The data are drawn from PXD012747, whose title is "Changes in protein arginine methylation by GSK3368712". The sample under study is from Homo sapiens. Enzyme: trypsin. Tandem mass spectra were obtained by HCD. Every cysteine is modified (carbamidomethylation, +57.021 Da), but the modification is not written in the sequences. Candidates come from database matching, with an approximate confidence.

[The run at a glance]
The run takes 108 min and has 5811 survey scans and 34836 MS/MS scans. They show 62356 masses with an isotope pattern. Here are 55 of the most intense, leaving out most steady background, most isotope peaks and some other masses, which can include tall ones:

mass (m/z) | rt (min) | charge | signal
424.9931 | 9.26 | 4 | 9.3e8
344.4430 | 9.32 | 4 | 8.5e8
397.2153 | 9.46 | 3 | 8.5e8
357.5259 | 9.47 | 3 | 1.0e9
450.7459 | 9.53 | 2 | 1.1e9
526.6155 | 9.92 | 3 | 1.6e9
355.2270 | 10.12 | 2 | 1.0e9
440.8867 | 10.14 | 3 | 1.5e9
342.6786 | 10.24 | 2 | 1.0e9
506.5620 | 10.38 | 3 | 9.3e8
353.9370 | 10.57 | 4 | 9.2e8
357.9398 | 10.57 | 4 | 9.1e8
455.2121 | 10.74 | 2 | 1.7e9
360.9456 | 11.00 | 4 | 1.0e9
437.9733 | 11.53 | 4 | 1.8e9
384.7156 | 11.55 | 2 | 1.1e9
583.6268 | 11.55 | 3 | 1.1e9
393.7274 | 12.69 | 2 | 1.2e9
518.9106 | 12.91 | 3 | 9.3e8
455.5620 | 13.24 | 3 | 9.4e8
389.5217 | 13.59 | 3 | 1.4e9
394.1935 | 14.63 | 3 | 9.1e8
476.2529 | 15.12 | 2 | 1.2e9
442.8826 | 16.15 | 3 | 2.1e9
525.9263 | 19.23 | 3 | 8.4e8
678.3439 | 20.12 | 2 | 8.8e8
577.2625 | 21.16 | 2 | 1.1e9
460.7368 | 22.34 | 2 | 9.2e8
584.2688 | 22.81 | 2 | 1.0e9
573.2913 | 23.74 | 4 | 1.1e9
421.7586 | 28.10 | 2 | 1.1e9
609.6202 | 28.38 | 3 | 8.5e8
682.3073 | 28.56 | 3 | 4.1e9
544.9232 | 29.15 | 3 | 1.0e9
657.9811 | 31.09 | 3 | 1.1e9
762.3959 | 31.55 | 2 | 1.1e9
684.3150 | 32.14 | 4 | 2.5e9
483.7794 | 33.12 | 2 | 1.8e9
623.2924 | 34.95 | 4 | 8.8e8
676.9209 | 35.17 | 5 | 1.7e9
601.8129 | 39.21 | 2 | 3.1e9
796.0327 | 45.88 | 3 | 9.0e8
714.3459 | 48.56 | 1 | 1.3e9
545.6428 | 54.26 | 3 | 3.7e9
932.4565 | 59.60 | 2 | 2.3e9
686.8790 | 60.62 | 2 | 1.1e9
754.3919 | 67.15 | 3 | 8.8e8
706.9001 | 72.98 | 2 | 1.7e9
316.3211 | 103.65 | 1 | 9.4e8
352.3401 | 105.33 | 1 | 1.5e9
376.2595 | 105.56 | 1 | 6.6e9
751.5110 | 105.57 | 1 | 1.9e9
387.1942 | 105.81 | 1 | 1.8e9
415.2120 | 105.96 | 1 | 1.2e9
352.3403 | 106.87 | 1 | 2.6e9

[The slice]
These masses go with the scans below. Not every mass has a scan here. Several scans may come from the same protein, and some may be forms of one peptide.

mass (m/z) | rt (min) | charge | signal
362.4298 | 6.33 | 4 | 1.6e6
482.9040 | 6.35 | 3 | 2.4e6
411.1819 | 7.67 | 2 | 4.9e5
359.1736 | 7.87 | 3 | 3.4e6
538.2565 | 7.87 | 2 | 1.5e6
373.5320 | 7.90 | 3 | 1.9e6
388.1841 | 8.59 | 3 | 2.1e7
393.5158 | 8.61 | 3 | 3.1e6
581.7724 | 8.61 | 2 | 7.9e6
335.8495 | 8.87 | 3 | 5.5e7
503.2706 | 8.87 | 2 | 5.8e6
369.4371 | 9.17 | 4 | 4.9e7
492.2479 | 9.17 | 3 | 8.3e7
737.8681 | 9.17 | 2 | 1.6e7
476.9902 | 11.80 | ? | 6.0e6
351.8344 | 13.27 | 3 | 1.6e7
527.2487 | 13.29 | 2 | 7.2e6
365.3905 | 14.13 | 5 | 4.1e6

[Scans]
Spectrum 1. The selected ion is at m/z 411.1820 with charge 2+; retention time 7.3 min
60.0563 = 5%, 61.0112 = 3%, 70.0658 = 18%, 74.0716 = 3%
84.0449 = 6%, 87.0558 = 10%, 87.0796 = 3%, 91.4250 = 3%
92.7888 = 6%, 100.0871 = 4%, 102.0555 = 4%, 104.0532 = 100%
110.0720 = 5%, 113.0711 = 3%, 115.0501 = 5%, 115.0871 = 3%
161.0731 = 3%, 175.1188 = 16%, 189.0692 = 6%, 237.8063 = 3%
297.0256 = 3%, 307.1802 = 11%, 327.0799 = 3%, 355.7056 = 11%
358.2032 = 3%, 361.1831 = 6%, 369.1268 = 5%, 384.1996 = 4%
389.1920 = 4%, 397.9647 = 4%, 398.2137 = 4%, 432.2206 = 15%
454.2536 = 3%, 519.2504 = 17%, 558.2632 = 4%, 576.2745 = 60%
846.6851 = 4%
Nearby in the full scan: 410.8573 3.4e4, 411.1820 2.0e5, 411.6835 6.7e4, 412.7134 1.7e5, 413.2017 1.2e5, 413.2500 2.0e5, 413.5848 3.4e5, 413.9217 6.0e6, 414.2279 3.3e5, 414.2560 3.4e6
Match: GGMGSAGER
Assignment confidence: 99%
From: RNA-binding protein EWS (EWSR1, Q01844)
Labelled peaks: imm E-H2O 84.0449, a2 87.0558, imm E 102.0555, imm M 104.0532, b2 115.0501, internal-GM-CO 161.0731, y1 175.1188, internal-GM 189.0692, y3 361.1831, y4 432.2206, y5 519.2504, y6-H2O 558.2632, y6 576.2745

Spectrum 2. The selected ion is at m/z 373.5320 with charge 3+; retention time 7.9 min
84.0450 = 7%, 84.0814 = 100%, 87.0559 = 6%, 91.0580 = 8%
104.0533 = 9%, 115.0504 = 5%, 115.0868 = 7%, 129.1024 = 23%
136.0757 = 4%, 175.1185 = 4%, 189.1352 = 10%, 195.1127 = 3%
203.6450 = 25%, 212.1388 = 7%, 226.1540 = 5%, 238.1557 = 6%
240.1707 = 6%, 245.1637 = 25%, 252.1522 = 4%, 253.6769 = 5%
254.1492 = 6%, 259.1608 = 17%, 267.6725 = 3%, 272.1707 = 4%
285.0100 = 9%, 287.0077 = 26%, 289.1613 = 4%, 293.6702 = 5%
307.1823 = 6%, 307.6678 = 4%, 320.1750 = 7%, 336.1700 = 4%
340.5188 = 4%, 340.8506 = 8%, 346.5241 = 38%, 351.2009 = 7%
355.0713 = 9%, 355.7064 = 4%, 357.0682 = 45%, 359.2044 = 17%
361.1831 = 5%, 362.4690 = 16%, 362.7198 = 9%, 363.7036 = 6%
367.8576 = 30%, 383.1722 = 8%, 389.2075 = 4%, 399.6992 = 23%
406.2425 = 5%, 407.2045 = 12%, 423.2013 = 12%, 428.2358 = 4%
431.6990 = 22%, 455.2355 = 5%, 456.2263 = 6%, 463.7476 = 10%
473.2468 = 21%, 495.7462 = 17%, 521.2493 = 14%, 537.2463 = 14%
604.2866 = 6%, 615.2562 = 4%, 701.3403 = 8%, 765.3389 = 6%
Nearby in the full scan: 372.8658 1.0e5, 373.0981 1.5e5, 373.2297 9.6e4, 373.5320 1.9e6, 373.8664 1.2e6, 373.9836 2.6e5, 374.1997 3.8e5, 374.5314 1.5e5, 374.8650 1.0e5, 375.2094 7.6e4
Match: KKPPMNSM[Oxidation]R[Methyl]
Assignment confidence: 55%
Next best: KKPPM[Oxidation]NSMR[Methyl], probability 40%
The fragments leave the site open.
From: RNA-binding protein EWS (EWSR1, Q01844)
Labelled peaks for the first candidate: imm K-NH3 84.0814, imm N 87.0559, imm M 104.0533, b2++ 129.1024, y1 189.1352, b4++ 226.1540, b2-NH3 240.1707, y2-CH4SO 272.1707, y2 336.1700, y3-CH4SO 359.2044, prec-NH3+++ 367.8576, y6++ 383.1722, y7-CH4SO++ 399.6992, y3 423.2013, y7++ 431.6990, y8-CH4SO++ 463.7476, y4-CH4SO 473.2468, y8++ 495.7462, y4 537.2463, y5-CH4SO 604.2866, y6-CH4SO 701.3403, y6 765.3389

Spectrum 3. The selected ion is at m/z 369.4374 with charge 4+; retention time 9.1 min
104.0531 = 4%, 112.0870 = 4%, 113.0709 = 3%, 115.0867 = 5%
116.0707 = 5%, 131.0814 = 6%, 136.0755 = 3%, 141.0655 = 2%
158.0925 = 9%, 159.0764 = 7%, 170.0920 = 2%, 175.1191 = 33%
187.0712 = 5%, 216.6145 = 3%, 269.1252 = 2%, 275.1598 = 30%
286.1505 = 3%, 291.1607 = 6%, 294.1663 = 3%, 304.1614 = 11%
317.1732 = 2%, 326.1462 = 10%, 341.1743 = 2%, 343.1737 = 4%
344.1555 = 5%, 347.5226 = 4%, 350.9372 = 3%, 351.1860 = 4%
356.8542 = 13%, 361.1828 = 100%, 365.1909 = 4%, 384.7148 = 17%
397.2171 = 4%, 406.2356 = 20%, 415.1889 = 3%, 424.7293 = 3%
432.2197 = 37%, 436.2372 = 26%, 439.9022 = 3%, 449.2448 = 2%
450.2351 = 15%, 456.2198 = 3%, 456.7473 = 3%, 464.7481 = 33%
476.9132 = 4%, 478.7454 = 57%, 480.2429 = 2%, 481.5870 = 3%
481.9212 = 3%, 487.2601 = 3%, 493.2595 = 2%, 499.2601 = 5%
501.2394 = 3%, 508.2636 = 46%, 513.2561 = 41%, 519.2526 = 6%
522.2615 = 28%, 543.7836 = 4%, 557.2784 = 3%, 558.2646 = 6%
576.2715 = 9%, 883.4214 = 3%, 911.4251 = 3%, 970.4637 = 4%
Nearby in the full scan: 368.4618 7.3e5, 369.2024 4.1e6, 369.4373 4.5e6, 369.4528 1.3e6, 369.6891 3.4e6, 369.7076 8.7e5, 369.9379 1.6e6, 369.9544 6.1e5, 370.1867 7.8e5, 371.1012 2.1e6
Match: GGR[Dimethyl]GGGR[Dimethyl]GGMGSAGER
Assignment confidence: 35%
From: RNA-binding protein EWS (EWSR1, Q01844), if the peptide is right
Labelled peaks: imm M 104.0531, imm R-NH3 112.0870, internal-SA-CO 131.0814, internal-SA-H2O 141.0655, y1-NH3 158.0925, internal-SA 159.0764, b4-NH3++ 170.0920, y1 175.1191, internal-GE 187.0712, y4++ 216.6145, y2-H2O 286.1505, y2 304.1614, y3-H2O 343.1737, y3-NH3 344.1555, y3 361.1828, b9++ 384.7148, y4-NH3 415.1889, y4 432.2197, b10++ 450.2351, b11++ 478.7454, y5-H2O 501.2394, b12-H2O++ 513.2561, y5 519.2526, b12++ 522.2615, y6-H2O 558.2646, y6 576.2715

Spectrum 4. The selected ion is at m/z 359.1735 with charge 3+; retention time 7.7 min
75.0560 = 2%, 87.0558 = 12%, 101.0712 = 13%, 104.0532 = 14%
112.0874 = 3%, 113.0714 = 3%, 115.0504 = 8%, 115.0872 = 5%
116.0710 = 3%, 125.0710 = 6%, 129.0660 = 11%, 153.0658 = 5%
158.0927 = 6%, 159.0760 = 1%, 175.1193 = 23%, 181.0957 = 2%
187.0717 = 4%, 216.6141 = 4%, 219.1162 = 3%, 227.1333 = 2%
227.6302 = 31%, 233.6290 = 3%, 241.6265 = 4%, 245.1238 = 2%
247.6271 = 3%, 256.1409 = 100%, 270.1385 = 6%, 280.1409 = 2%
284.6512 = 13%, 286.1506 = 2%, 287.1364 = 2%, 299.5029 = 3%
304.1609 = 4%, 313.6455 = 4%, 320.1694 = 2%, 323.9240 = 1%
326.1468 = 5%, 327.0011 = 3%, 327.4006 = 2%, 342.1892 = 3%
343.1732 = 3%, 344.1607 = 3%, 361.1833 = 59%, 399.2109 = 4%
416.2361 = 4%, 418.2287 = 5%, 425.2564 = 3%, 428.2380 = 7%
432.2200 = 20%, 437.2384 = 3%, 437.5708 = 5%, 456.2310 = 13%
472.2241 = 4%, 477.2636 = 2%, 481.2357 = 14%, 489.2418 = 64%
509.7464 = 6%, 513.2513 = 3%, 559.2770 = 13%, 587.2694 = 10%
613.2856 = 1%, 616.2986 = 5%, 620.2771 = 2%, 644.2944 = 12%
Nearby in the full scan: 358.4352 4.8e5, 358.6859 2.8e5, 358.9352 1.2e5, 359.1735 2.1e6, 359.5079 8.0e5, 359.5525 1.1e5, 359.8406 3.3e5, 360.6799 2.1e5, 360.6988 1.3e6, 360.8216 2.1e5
Match: GGGR[Methyl]GGMGAGER
Assignment confidence: 99%
From: a variant or close relative of RNA-binding protein EWS (EWSR1, Q01844)
Labelled peaks: a2 87.0558, internal-GA-CO 101.0712, imm M 104.0532, imm R-NH3 112.0874, b2 115.0504, internal-GA 129.0660, y1-NH3 158.0927, internal-GE-CO 159.0760, y1 175.1193, y3++ 181.0957, internal-GE 187.0717, y4++ 216.6141, y5++ 245.1238, y2-H2O 286.1506, y2-NH3 287.1364, y2 304.1609, b8-H2O++ 313.6455, b4 342.1892, y3-H2O 343.1732, y3-NH3 344.1607, y3 361.1833, b5 399.2109, a6 428.2380, y4 432.2200, b6 456.2310, y10++ 481.2357, y5 489.2418, y11++ 509.7464, a7 559.2770, b7 587.2694, a8 616.2986, y6 620.2771, b8 644.2944

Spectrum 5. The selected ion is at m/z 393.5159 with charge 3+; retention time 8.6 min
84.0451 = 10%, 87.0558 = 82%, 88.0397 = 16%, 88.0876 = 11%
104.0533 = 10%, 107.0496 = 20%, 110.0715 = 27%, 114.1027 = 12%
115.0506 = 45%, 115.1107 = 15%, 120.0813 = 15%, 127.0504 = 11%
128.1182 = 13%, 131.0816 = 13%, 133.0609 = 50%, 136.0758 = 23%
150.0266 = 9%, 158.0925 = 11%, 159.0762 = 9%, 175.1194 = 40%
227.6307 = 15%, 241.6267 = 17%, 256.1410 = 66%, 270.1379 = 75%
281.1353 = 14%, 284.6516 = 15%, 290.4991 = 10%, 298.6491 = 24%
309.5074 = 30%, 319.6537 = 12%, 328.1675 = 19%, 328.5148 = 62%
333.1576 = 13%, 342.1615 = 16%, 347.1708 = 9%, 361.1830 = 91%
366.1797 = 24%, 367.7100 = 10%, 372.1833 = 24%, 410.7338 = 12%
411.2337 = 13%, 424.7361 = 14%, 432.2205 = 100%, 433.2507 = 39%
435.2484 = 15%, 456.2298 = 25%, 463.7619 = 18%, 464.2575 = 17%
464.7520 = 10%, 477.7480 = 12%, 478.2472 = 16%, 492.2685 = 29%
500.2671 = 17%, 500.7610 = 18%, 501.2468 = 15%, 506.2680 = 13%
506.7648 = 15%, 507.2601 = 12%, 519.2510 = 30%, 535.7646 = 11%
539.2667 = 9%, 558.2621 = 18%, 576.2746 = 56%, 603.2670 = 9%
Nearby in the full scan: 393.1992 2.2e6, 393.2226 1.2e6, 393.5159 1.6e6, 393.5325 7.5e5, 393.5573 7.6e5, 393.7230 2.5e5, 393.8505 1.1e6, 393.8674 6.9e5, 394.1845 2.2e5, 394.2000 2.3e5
Relative to scan 1, the neutral mass is about 357.18 Da heavier. Shared peaks include that scan's b2, y1, y3, y4, y5 and y6.
Match: GGGR[Methyl]GGM[Oxidation]GSAGER
Assignment confidence: 99%
From: RNA-binding protein EWS (EWSR1, Q01844)
Labelled peaks: imm E-H2O 84.0451, a2 87.0558, imm M 104.0533, b2 115.0506, y1-NH3 158.0925, y1 175.1194, y3 361.1830, prec-CH4SO+++ 372.1833, y4 432.2205, b6 456.2298, y5-H2O 501.2468, y5 519.2510, b7-CH4SO 539.2667, y6-H2O 558.2621, y6 576.2746, b7 603.2670

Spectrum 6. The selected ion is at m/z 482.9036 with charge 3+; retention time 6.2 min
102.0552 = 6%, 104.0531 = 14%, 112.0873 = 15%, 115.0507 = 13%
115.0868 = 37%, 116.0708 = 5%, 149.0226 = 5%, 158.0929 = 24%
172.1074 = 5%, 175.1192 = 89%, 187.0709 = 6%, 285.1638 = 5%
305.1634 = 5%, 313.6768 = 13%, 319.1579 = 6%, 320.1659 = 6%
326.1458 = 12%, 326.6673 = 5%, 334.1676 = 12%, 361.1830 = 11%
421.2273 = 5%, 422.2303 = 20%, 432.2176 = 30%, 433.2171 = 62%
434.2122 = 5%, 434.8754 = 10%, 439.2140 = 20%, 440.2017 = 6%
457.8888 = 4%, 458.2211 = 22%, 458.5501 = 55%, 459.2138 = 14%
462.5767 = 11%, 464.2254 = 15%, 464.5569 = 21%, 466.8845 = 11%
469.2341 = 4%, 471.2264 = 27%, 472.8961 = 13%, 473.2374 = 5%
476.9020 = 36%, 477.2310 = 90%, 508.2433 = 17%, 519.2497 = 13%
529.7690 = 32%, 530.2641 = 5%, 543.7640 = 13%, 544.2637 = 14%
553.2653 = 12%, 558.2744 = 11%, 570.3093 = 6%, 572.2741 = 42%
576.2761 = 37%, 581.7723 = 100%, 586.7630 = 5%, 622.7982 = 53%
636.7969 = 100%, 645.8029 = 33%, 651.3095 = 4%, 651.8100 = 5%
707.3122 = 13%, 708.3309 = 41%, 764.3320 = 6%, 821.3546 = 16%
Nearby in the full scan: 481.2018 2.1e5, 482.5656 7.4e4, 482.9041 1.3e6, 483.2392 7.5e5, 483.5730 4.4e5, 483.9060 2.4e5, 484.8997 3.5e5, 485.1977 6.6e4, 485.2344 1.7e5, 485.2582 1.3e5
Against scan 5, this peptide measures about 268.16 Da heavier. Shared peaks include that scan's b2, y1, y3, y4, y5 and y6.
Match: GGR[Methyl]GGGR[Methyl]GGMGSAGER
Assignment confidence: 85%
From: RNA-binding protein EWS (EWSR1, Q01844)
Labelled peaks: imm E 102.0552, imm M 104.0531, imm R-NH3 112.0873, b2 115.0507, y1-NH3 158.0929, y1 175.1192, internal-GE 187.0709, b3 285.1638, b7-NH3++ 305.1634, b7++ 313.6768, y3 361.1830, y4 432.2176, prec-H2O+++ 476.9020, prec-NH3+++ 477.2310, b12++ 508.2433, y5 519.2497, b13++ 543.7640, y12-H2O++ 544.2637, y12++ 553.2653, b14++ 572.2741, y6 576.2761, y13++ 581.7723, b15++ 636.7969, y7 707.3122, y8 764.3320, y9 821.3546

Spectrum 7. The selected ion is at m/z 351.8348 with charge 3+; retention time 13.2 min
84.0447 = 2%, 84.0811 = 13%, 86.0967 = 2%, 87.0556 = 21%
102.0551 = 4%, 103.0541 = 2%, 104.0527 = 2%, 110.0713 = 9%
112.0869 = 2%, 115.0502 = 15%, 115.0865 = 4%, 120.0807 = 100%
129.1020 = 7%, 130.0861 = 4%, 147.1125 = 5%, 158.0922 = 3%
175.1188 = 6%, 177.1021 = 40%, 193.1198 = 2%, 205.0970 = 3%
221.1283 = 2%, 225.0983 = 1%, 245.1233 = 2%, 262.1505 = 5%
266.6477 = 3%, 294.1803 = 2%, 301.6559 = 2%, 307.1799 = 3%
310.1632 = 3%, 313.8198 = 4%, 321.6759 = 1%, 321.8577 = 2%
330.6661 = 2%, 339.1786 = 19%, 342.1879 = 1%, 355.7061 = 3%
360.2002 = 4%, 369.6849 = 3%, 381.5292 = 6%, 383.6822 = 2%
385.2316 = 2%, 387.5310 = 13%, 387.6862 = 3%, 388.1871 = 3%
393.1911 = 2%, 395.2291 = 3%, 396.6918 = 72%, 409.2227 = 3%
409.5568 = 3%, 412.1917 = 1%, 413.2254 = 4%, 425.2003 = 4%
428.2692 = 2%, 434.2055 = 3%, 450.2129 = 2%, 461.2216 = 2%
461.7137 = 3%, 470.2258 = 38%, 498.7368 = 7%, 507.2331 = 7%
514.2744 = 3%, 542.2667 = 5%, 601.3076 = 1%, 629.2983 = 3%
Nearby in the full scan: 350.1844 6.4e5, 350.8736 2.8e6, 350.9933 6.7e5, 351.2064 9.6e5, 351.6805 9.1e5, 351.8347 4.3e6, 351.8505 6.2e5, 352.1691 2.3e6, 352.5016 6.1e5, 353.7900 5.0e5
Match: GGFDR[Methyl]GGMSR
Assignment confidence: 99%
From: RNA-binding protein EWS (EWSR1, Q01844)
Labelled peaks: a2 87.0556, imm M 104.0527, imm R-NH3 112.0869, b2 115.0502, imm F 120.0807, y1-NH3 158.0922, y1 175.1188, internal-GF-CO 177.1021, internal-GF 205.0970, y2-NH3 245.1233, y2 262.1505, y8+++ 313.8198, y6-NH3++ 330.6661, y6++ 339.1786, y7-H2O++ 387.6862, y3 393.1911, y7++ 396.6918, y4 450.2129, y8-H2O++ 461.2216, y8-NH3++ 461.7137, y8++ 470.2258, y9++ 498.7368, y5 507.2331

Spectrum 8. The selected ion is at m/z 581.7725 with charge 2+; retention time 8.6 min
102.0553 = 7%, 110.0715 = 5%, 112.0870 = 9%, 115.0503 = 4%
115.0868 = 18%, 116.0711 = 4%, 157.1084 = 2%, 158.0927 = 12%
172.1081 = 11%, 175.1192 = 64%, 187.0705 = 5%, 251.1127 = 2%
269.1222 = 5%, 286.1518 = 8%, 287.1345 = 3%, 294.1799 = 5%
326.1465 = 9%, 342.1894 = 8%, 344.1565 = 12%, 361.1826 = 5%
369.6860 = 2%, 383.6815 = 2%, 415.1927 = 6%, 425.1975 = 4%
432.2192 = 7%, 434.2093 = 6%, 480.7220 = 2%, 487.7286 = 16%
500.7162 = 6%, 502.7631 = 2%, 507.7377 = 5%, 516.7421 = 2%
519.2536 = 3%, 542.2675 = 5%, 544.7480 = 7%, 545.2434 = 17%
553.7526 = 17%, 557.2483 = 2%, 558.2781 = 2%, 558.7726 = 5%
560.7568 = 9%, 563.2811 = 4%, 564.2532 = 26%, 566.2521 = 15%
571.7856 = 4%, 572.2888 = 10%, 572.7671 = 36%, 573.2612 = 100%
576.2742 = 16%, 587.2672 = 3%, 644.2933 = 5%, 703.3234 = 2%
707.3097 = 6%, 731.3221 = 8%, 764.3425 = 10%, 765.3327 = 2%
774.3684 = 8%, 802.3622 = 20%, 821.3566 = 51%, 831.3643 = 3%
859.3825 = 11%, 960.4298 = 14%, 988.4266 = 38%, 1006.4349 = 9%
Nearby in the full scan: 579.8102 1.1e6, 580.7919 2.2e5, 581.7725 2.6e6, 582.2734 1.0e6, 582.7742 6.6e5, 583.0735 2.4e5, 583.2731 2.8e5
Compared with scan 5, the neutral mass is about 16.00 Da lighter. Shared peaks include scan 5's b2, y1, y3, y4, y5 and y6. Moved by the same mass: that scan's b7 to 587.2672.
Match: GGGR[Methyl]GGMGSAGER
Assignment confidence: 99%
From: RNA-binding protein EWS (EWSR1, Q01844)
Labelled peaks: imm E 102.0553, imm R-NH3 112.0870, b2 115.0503, y1-H2O 157.1084, y1-NH3 158.0927, y1 175.1192, internal-GE 187.0705, y2-H2O 286.1518, y2-NH3 287.1345, b4 342.1894, y3-NH3 344.1565, y3 361.1826, y4-NH3 415.1927, y4 432.2192, y10-NH3++ 487.7286, y5 519.2536, y12-NH3++ 544.7480, prec-H2O++ 572.7671, prec-NH3++ 573.2612, y6 576.2742, b7 587.2672, b8 644.2933, y7 707.3097, b9 731.3221, y8 764.3425, a10 774.3684, b10 802.3622, y9 821.3566, b11 859.3825, a12 960.4298, b12 988.4266

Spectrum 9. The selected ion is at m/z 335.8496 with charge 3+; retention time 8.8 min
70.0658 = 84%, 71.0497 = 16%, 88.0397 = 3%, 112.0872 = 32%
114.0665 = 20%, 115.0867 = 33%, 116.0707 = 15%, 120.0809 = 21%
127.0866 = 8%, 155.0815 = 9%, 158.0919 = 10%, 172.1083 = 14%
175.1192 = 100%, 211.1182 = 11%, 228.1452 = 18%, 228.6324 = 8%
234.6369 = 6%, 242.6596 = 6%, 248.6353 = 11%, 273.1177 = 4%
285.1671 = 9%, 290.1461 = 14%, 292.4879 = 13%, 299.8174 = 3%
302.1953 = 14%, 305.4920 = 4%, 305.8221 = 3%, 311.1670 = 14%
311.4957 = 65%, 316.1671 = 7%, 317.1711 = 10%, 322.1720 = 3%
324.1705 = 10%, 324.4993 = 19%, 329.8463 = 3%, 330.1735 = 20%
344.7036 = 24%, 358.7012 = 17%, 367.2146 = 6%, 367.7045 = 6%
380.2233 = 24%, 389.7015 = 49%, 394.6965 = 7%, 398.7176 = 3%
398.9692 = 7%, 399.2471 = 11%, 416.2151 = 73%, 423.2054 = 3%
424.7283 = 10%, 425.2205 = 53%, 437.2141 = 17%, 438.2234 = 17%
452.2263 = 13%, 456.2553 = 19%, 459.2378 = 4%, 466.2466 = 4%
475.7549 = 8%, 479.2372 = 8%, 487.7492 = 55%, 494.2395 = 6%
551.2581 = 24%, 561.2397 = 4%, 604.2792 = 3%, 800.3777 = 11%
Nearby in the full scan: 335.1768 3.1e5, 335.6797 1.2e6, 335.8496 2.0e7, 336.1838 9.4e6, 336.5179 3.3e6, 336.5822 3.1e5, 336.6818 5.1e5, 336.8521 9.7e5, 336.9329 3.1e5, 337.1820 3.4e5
Match: GR[Methyl]GR[Methyl]GGFDR
Assignment confidence: 90%
From: RNA-binding protein EWS (EWSR1, Q01844)
Labelled peaks: imm D 88.0397, imm R-NH3 112.0872, imm F 120.0809, y1-NH3 158.0919, y1 175.1192, b2-NH3 211.1182, b2 228.1452, y2-NH3 273.1177, b3 285.1671, y2 290.1461, prec-H2O+++ 329.8463, prec-NH3+++ 330.1735, b7++ 358.7012, y7++ 389.7015, b8++ 416.2151, y3 437.2141, y8-NH3++ 466.2466, y4 494.2395, y5 551.2581

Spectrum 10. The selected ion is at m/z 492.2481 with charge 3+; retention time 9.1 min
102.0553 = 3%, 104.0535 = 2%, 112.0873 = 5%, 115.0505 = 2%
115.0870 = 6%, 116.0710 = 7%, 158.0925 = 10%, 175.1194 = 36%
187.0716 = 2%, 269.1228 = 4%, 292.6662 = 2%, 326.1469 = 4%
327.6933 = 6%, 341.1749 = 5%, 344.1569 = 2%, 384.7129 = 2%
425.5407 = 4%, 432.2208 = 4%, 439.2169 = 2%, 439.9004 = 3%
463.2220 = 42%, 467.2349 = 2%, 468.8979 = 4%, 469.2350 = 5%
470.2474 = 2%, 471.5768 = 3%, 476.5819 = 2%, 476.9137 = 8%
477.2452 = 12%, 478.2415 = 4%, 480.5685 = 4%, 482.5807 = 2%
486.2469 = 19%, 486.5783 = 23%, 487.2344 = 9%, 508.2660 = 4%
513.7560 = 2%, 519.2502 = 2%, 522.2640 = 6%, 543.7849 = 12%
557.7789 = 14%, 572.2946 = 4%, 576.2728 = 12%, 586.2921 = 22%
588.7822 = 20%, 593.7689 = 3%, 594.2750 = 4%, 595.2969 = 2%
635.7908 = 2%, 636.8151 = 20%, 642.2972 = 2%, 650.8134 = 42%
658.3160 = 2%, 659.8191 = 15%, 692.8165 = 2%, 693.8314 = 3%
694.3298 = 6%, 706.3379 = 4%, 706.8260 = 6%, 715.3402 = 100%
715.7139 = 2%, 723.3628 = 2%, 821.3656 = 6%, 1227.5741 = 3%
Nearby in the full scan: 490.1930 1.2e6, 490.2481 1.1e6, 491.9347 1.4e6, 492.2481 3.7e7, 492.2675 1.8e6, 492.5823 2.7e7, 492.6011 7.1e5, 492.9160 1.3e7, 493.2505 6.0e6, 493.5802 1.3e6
Relative to scan 6, this peptide measures about 28.03 Da heavier. Shared peaks include scan 6's b2, y1, y4, y5, y6 and y9. Moved by the same mass, divided by the ion's charge: scan 6's b7++ to 327.6933, b12++ to 522.2640, b13++ to 557.7789, b14++ to 586.2921, b15++ to 650.8134.
Match: GGR[Dimethyl]GGGR[Dimethyl]GGMGSAGER
Assignment confidence: 90%
From: RNA-binding protein EWS (EWSR1, Q01844)
Labelled peaks: imm E 102.0553, imm M 104.0535, imm R-NH3 112.0873, b2 115.0505, y1-NH3 158.0925, y1 175.1194, internal-GE 187.0716, b7++ 327.6933, y3-NH3 344.1569, b9++ 384.7129, y4 432.2208, b6 470.2474, prec-H2O+++ 486.2469, prec-NH3+++ 486.5783, y5 519.2502, b12++ 522.2640, b13++ 557.7789, y6 576.2728, b14++ 586.2921, y13++ 588.7822, b15-NH3++ 642.2972, b15++ 650.8134, y9 821.3656

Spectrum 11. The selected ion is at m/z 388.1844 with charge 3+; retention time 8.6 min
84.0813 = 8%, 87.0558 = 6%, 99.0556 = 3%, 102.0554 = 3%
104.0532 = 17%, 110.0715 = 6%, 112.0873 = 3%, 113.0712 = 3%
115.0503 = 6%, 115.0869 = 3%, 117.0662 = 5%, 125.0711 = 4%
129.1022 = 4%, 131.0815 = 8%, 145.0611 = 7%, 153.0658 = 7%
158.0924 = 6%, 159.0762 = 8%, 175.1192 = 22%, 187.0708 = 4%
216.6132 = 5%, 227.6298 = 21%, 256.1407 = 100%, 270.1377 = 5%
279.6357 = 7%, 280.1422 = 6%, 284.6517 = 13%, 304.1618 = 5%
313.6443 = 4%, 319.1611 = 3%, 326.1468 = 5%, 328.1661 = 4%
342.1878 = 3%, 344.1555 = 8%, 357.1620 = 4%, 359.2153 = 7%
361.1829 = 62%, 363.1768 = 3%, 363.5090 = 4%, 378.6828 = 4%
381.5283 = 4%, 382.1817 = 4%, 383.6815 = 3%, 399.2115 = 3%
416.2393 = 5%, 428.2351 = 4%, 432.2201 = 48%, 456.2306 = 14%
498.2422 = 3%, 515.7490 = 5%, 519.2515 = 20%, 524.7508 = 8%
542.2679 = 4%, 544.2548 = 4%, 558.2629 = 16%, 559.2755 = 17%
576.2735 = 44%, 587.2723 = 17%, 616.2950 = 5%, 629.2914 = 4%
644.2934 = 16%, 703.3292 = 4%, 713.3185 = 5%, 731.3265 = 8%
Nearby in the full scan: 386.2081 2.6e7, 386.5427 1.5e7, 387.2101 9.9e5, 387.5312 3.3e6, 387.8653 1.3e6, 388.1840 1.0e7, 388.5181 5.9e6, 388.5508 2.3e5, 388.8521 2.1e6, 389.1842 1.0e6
The same neutral mass as scan 8, in a different charge state and at about the same time. Shared peaks include that scan's b7, b8, b9, y1, y3, y4, y5 and y6.
Match: GGGR[Methyl]GGMGSAGER
Assignment confidence: 99%
From: RNA-binding protein EWS (EWSR1, Q01844)
Labelled peaks: a2 87.0558, imm E 102.0554, imm M 104.0532, imm R-NH3 112.0873, b2 115.0503, internal-GS-CO 117.0662, internal-SA-CO 131.0815, internal-GS 145.0611, y1-NH3 158.0924, internal-SA 159.0762, y1 175.1192, internal-GE 187.0708, y4++ 216.6132, y6-H2O++ 279.6357, y2 304.1618, b8-H2O++ 313.6443, b4 342.1878, y3-NH3 344.1555, b9-H2O++ 357.1620, y3 361.1829, prec-H2O+++ 382.1817, b5 399.2115, a6 428.2351, y4 432.2201, b6 456.2306, y11-H2O++ 515.7490, y5 519.2515, y11++ 524.7508, y12-H2O++ 544.2548, y6-H2O 558.2629, a7 559.2755, y6 576.2735, b7 587.2723, a8 616.2950, b8 644.2934, a9 703.3292, b9-H2O 713.3185, b9 731.3265

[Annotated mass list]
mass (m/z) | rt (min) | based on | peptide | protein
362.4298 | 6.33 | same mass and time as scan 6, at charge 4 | GGR[Methyl]GGGR[Methyl]GGMGSAGER | EWSR1
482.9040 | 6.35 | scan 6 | GGR[Methyl]GGGR[Methyl]GGMGSAGER | EWSR1
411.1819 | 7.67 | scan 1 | GGMGSAGER | EWSR1
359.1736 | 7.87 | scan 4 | GGGR[Methyl]GGMGAGER | a variant or close relative of EWSR1
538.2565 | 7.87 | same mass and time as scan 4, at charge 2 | GGGR[Methyl]GGMGAGER | a variant or close relative of EWSR1
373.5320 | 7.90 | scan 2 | KKPPMNSM[Oxidation]R[Methyl] (site uncertain) | EWSR1
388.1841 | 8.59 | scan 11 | GGGR[Methyl]GGMGSAGER | EWSR1
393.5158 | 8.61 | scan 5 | GGGR[Methyl]GGM[Oxidation]GSAGER | EWSR1
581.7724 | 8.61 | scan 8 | GGGR[Methyl]GGMGSAGER | EWSR1
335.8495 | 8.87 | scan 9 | GR[Methyl]GR[Methyl]GGFDR | EWSR1
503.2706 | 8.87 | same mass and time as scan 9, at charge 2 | GR[Methyl]GR[Methyl]GGFDR | EWSR1
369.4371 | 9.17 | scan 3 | GGR[Dimethyl]GGGR[Dimethyl]GGMGSAGER (only a guess) | EWSR1, if the peptide is right
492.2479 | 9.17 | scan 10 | GGR[Dimethyl]GGGR[Dimethyl]GGMGSAGER | EWSR1
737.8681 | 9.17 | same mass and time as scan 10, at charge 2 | GGR[Dimethyl]GGGR[Dimethyl]GGMGSAGER | EWSR1
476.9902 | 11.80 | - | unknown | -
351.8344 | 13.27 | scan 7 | GGFDR[Methyl]GGMSR | EWSR1
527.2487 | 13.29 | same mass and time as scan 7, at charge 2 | GGFDR[Methyl]GGMSR | EWSR1
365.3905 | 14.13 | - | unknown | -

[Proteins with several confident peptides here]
- Scans 1, 2, 4, 5, 6, 7, 8, 9, 10 and 11: 7 peptides of RNA-binding protein EWS (EWSR1, Q01844) or of its close relatives. Scan 3 may belong here too.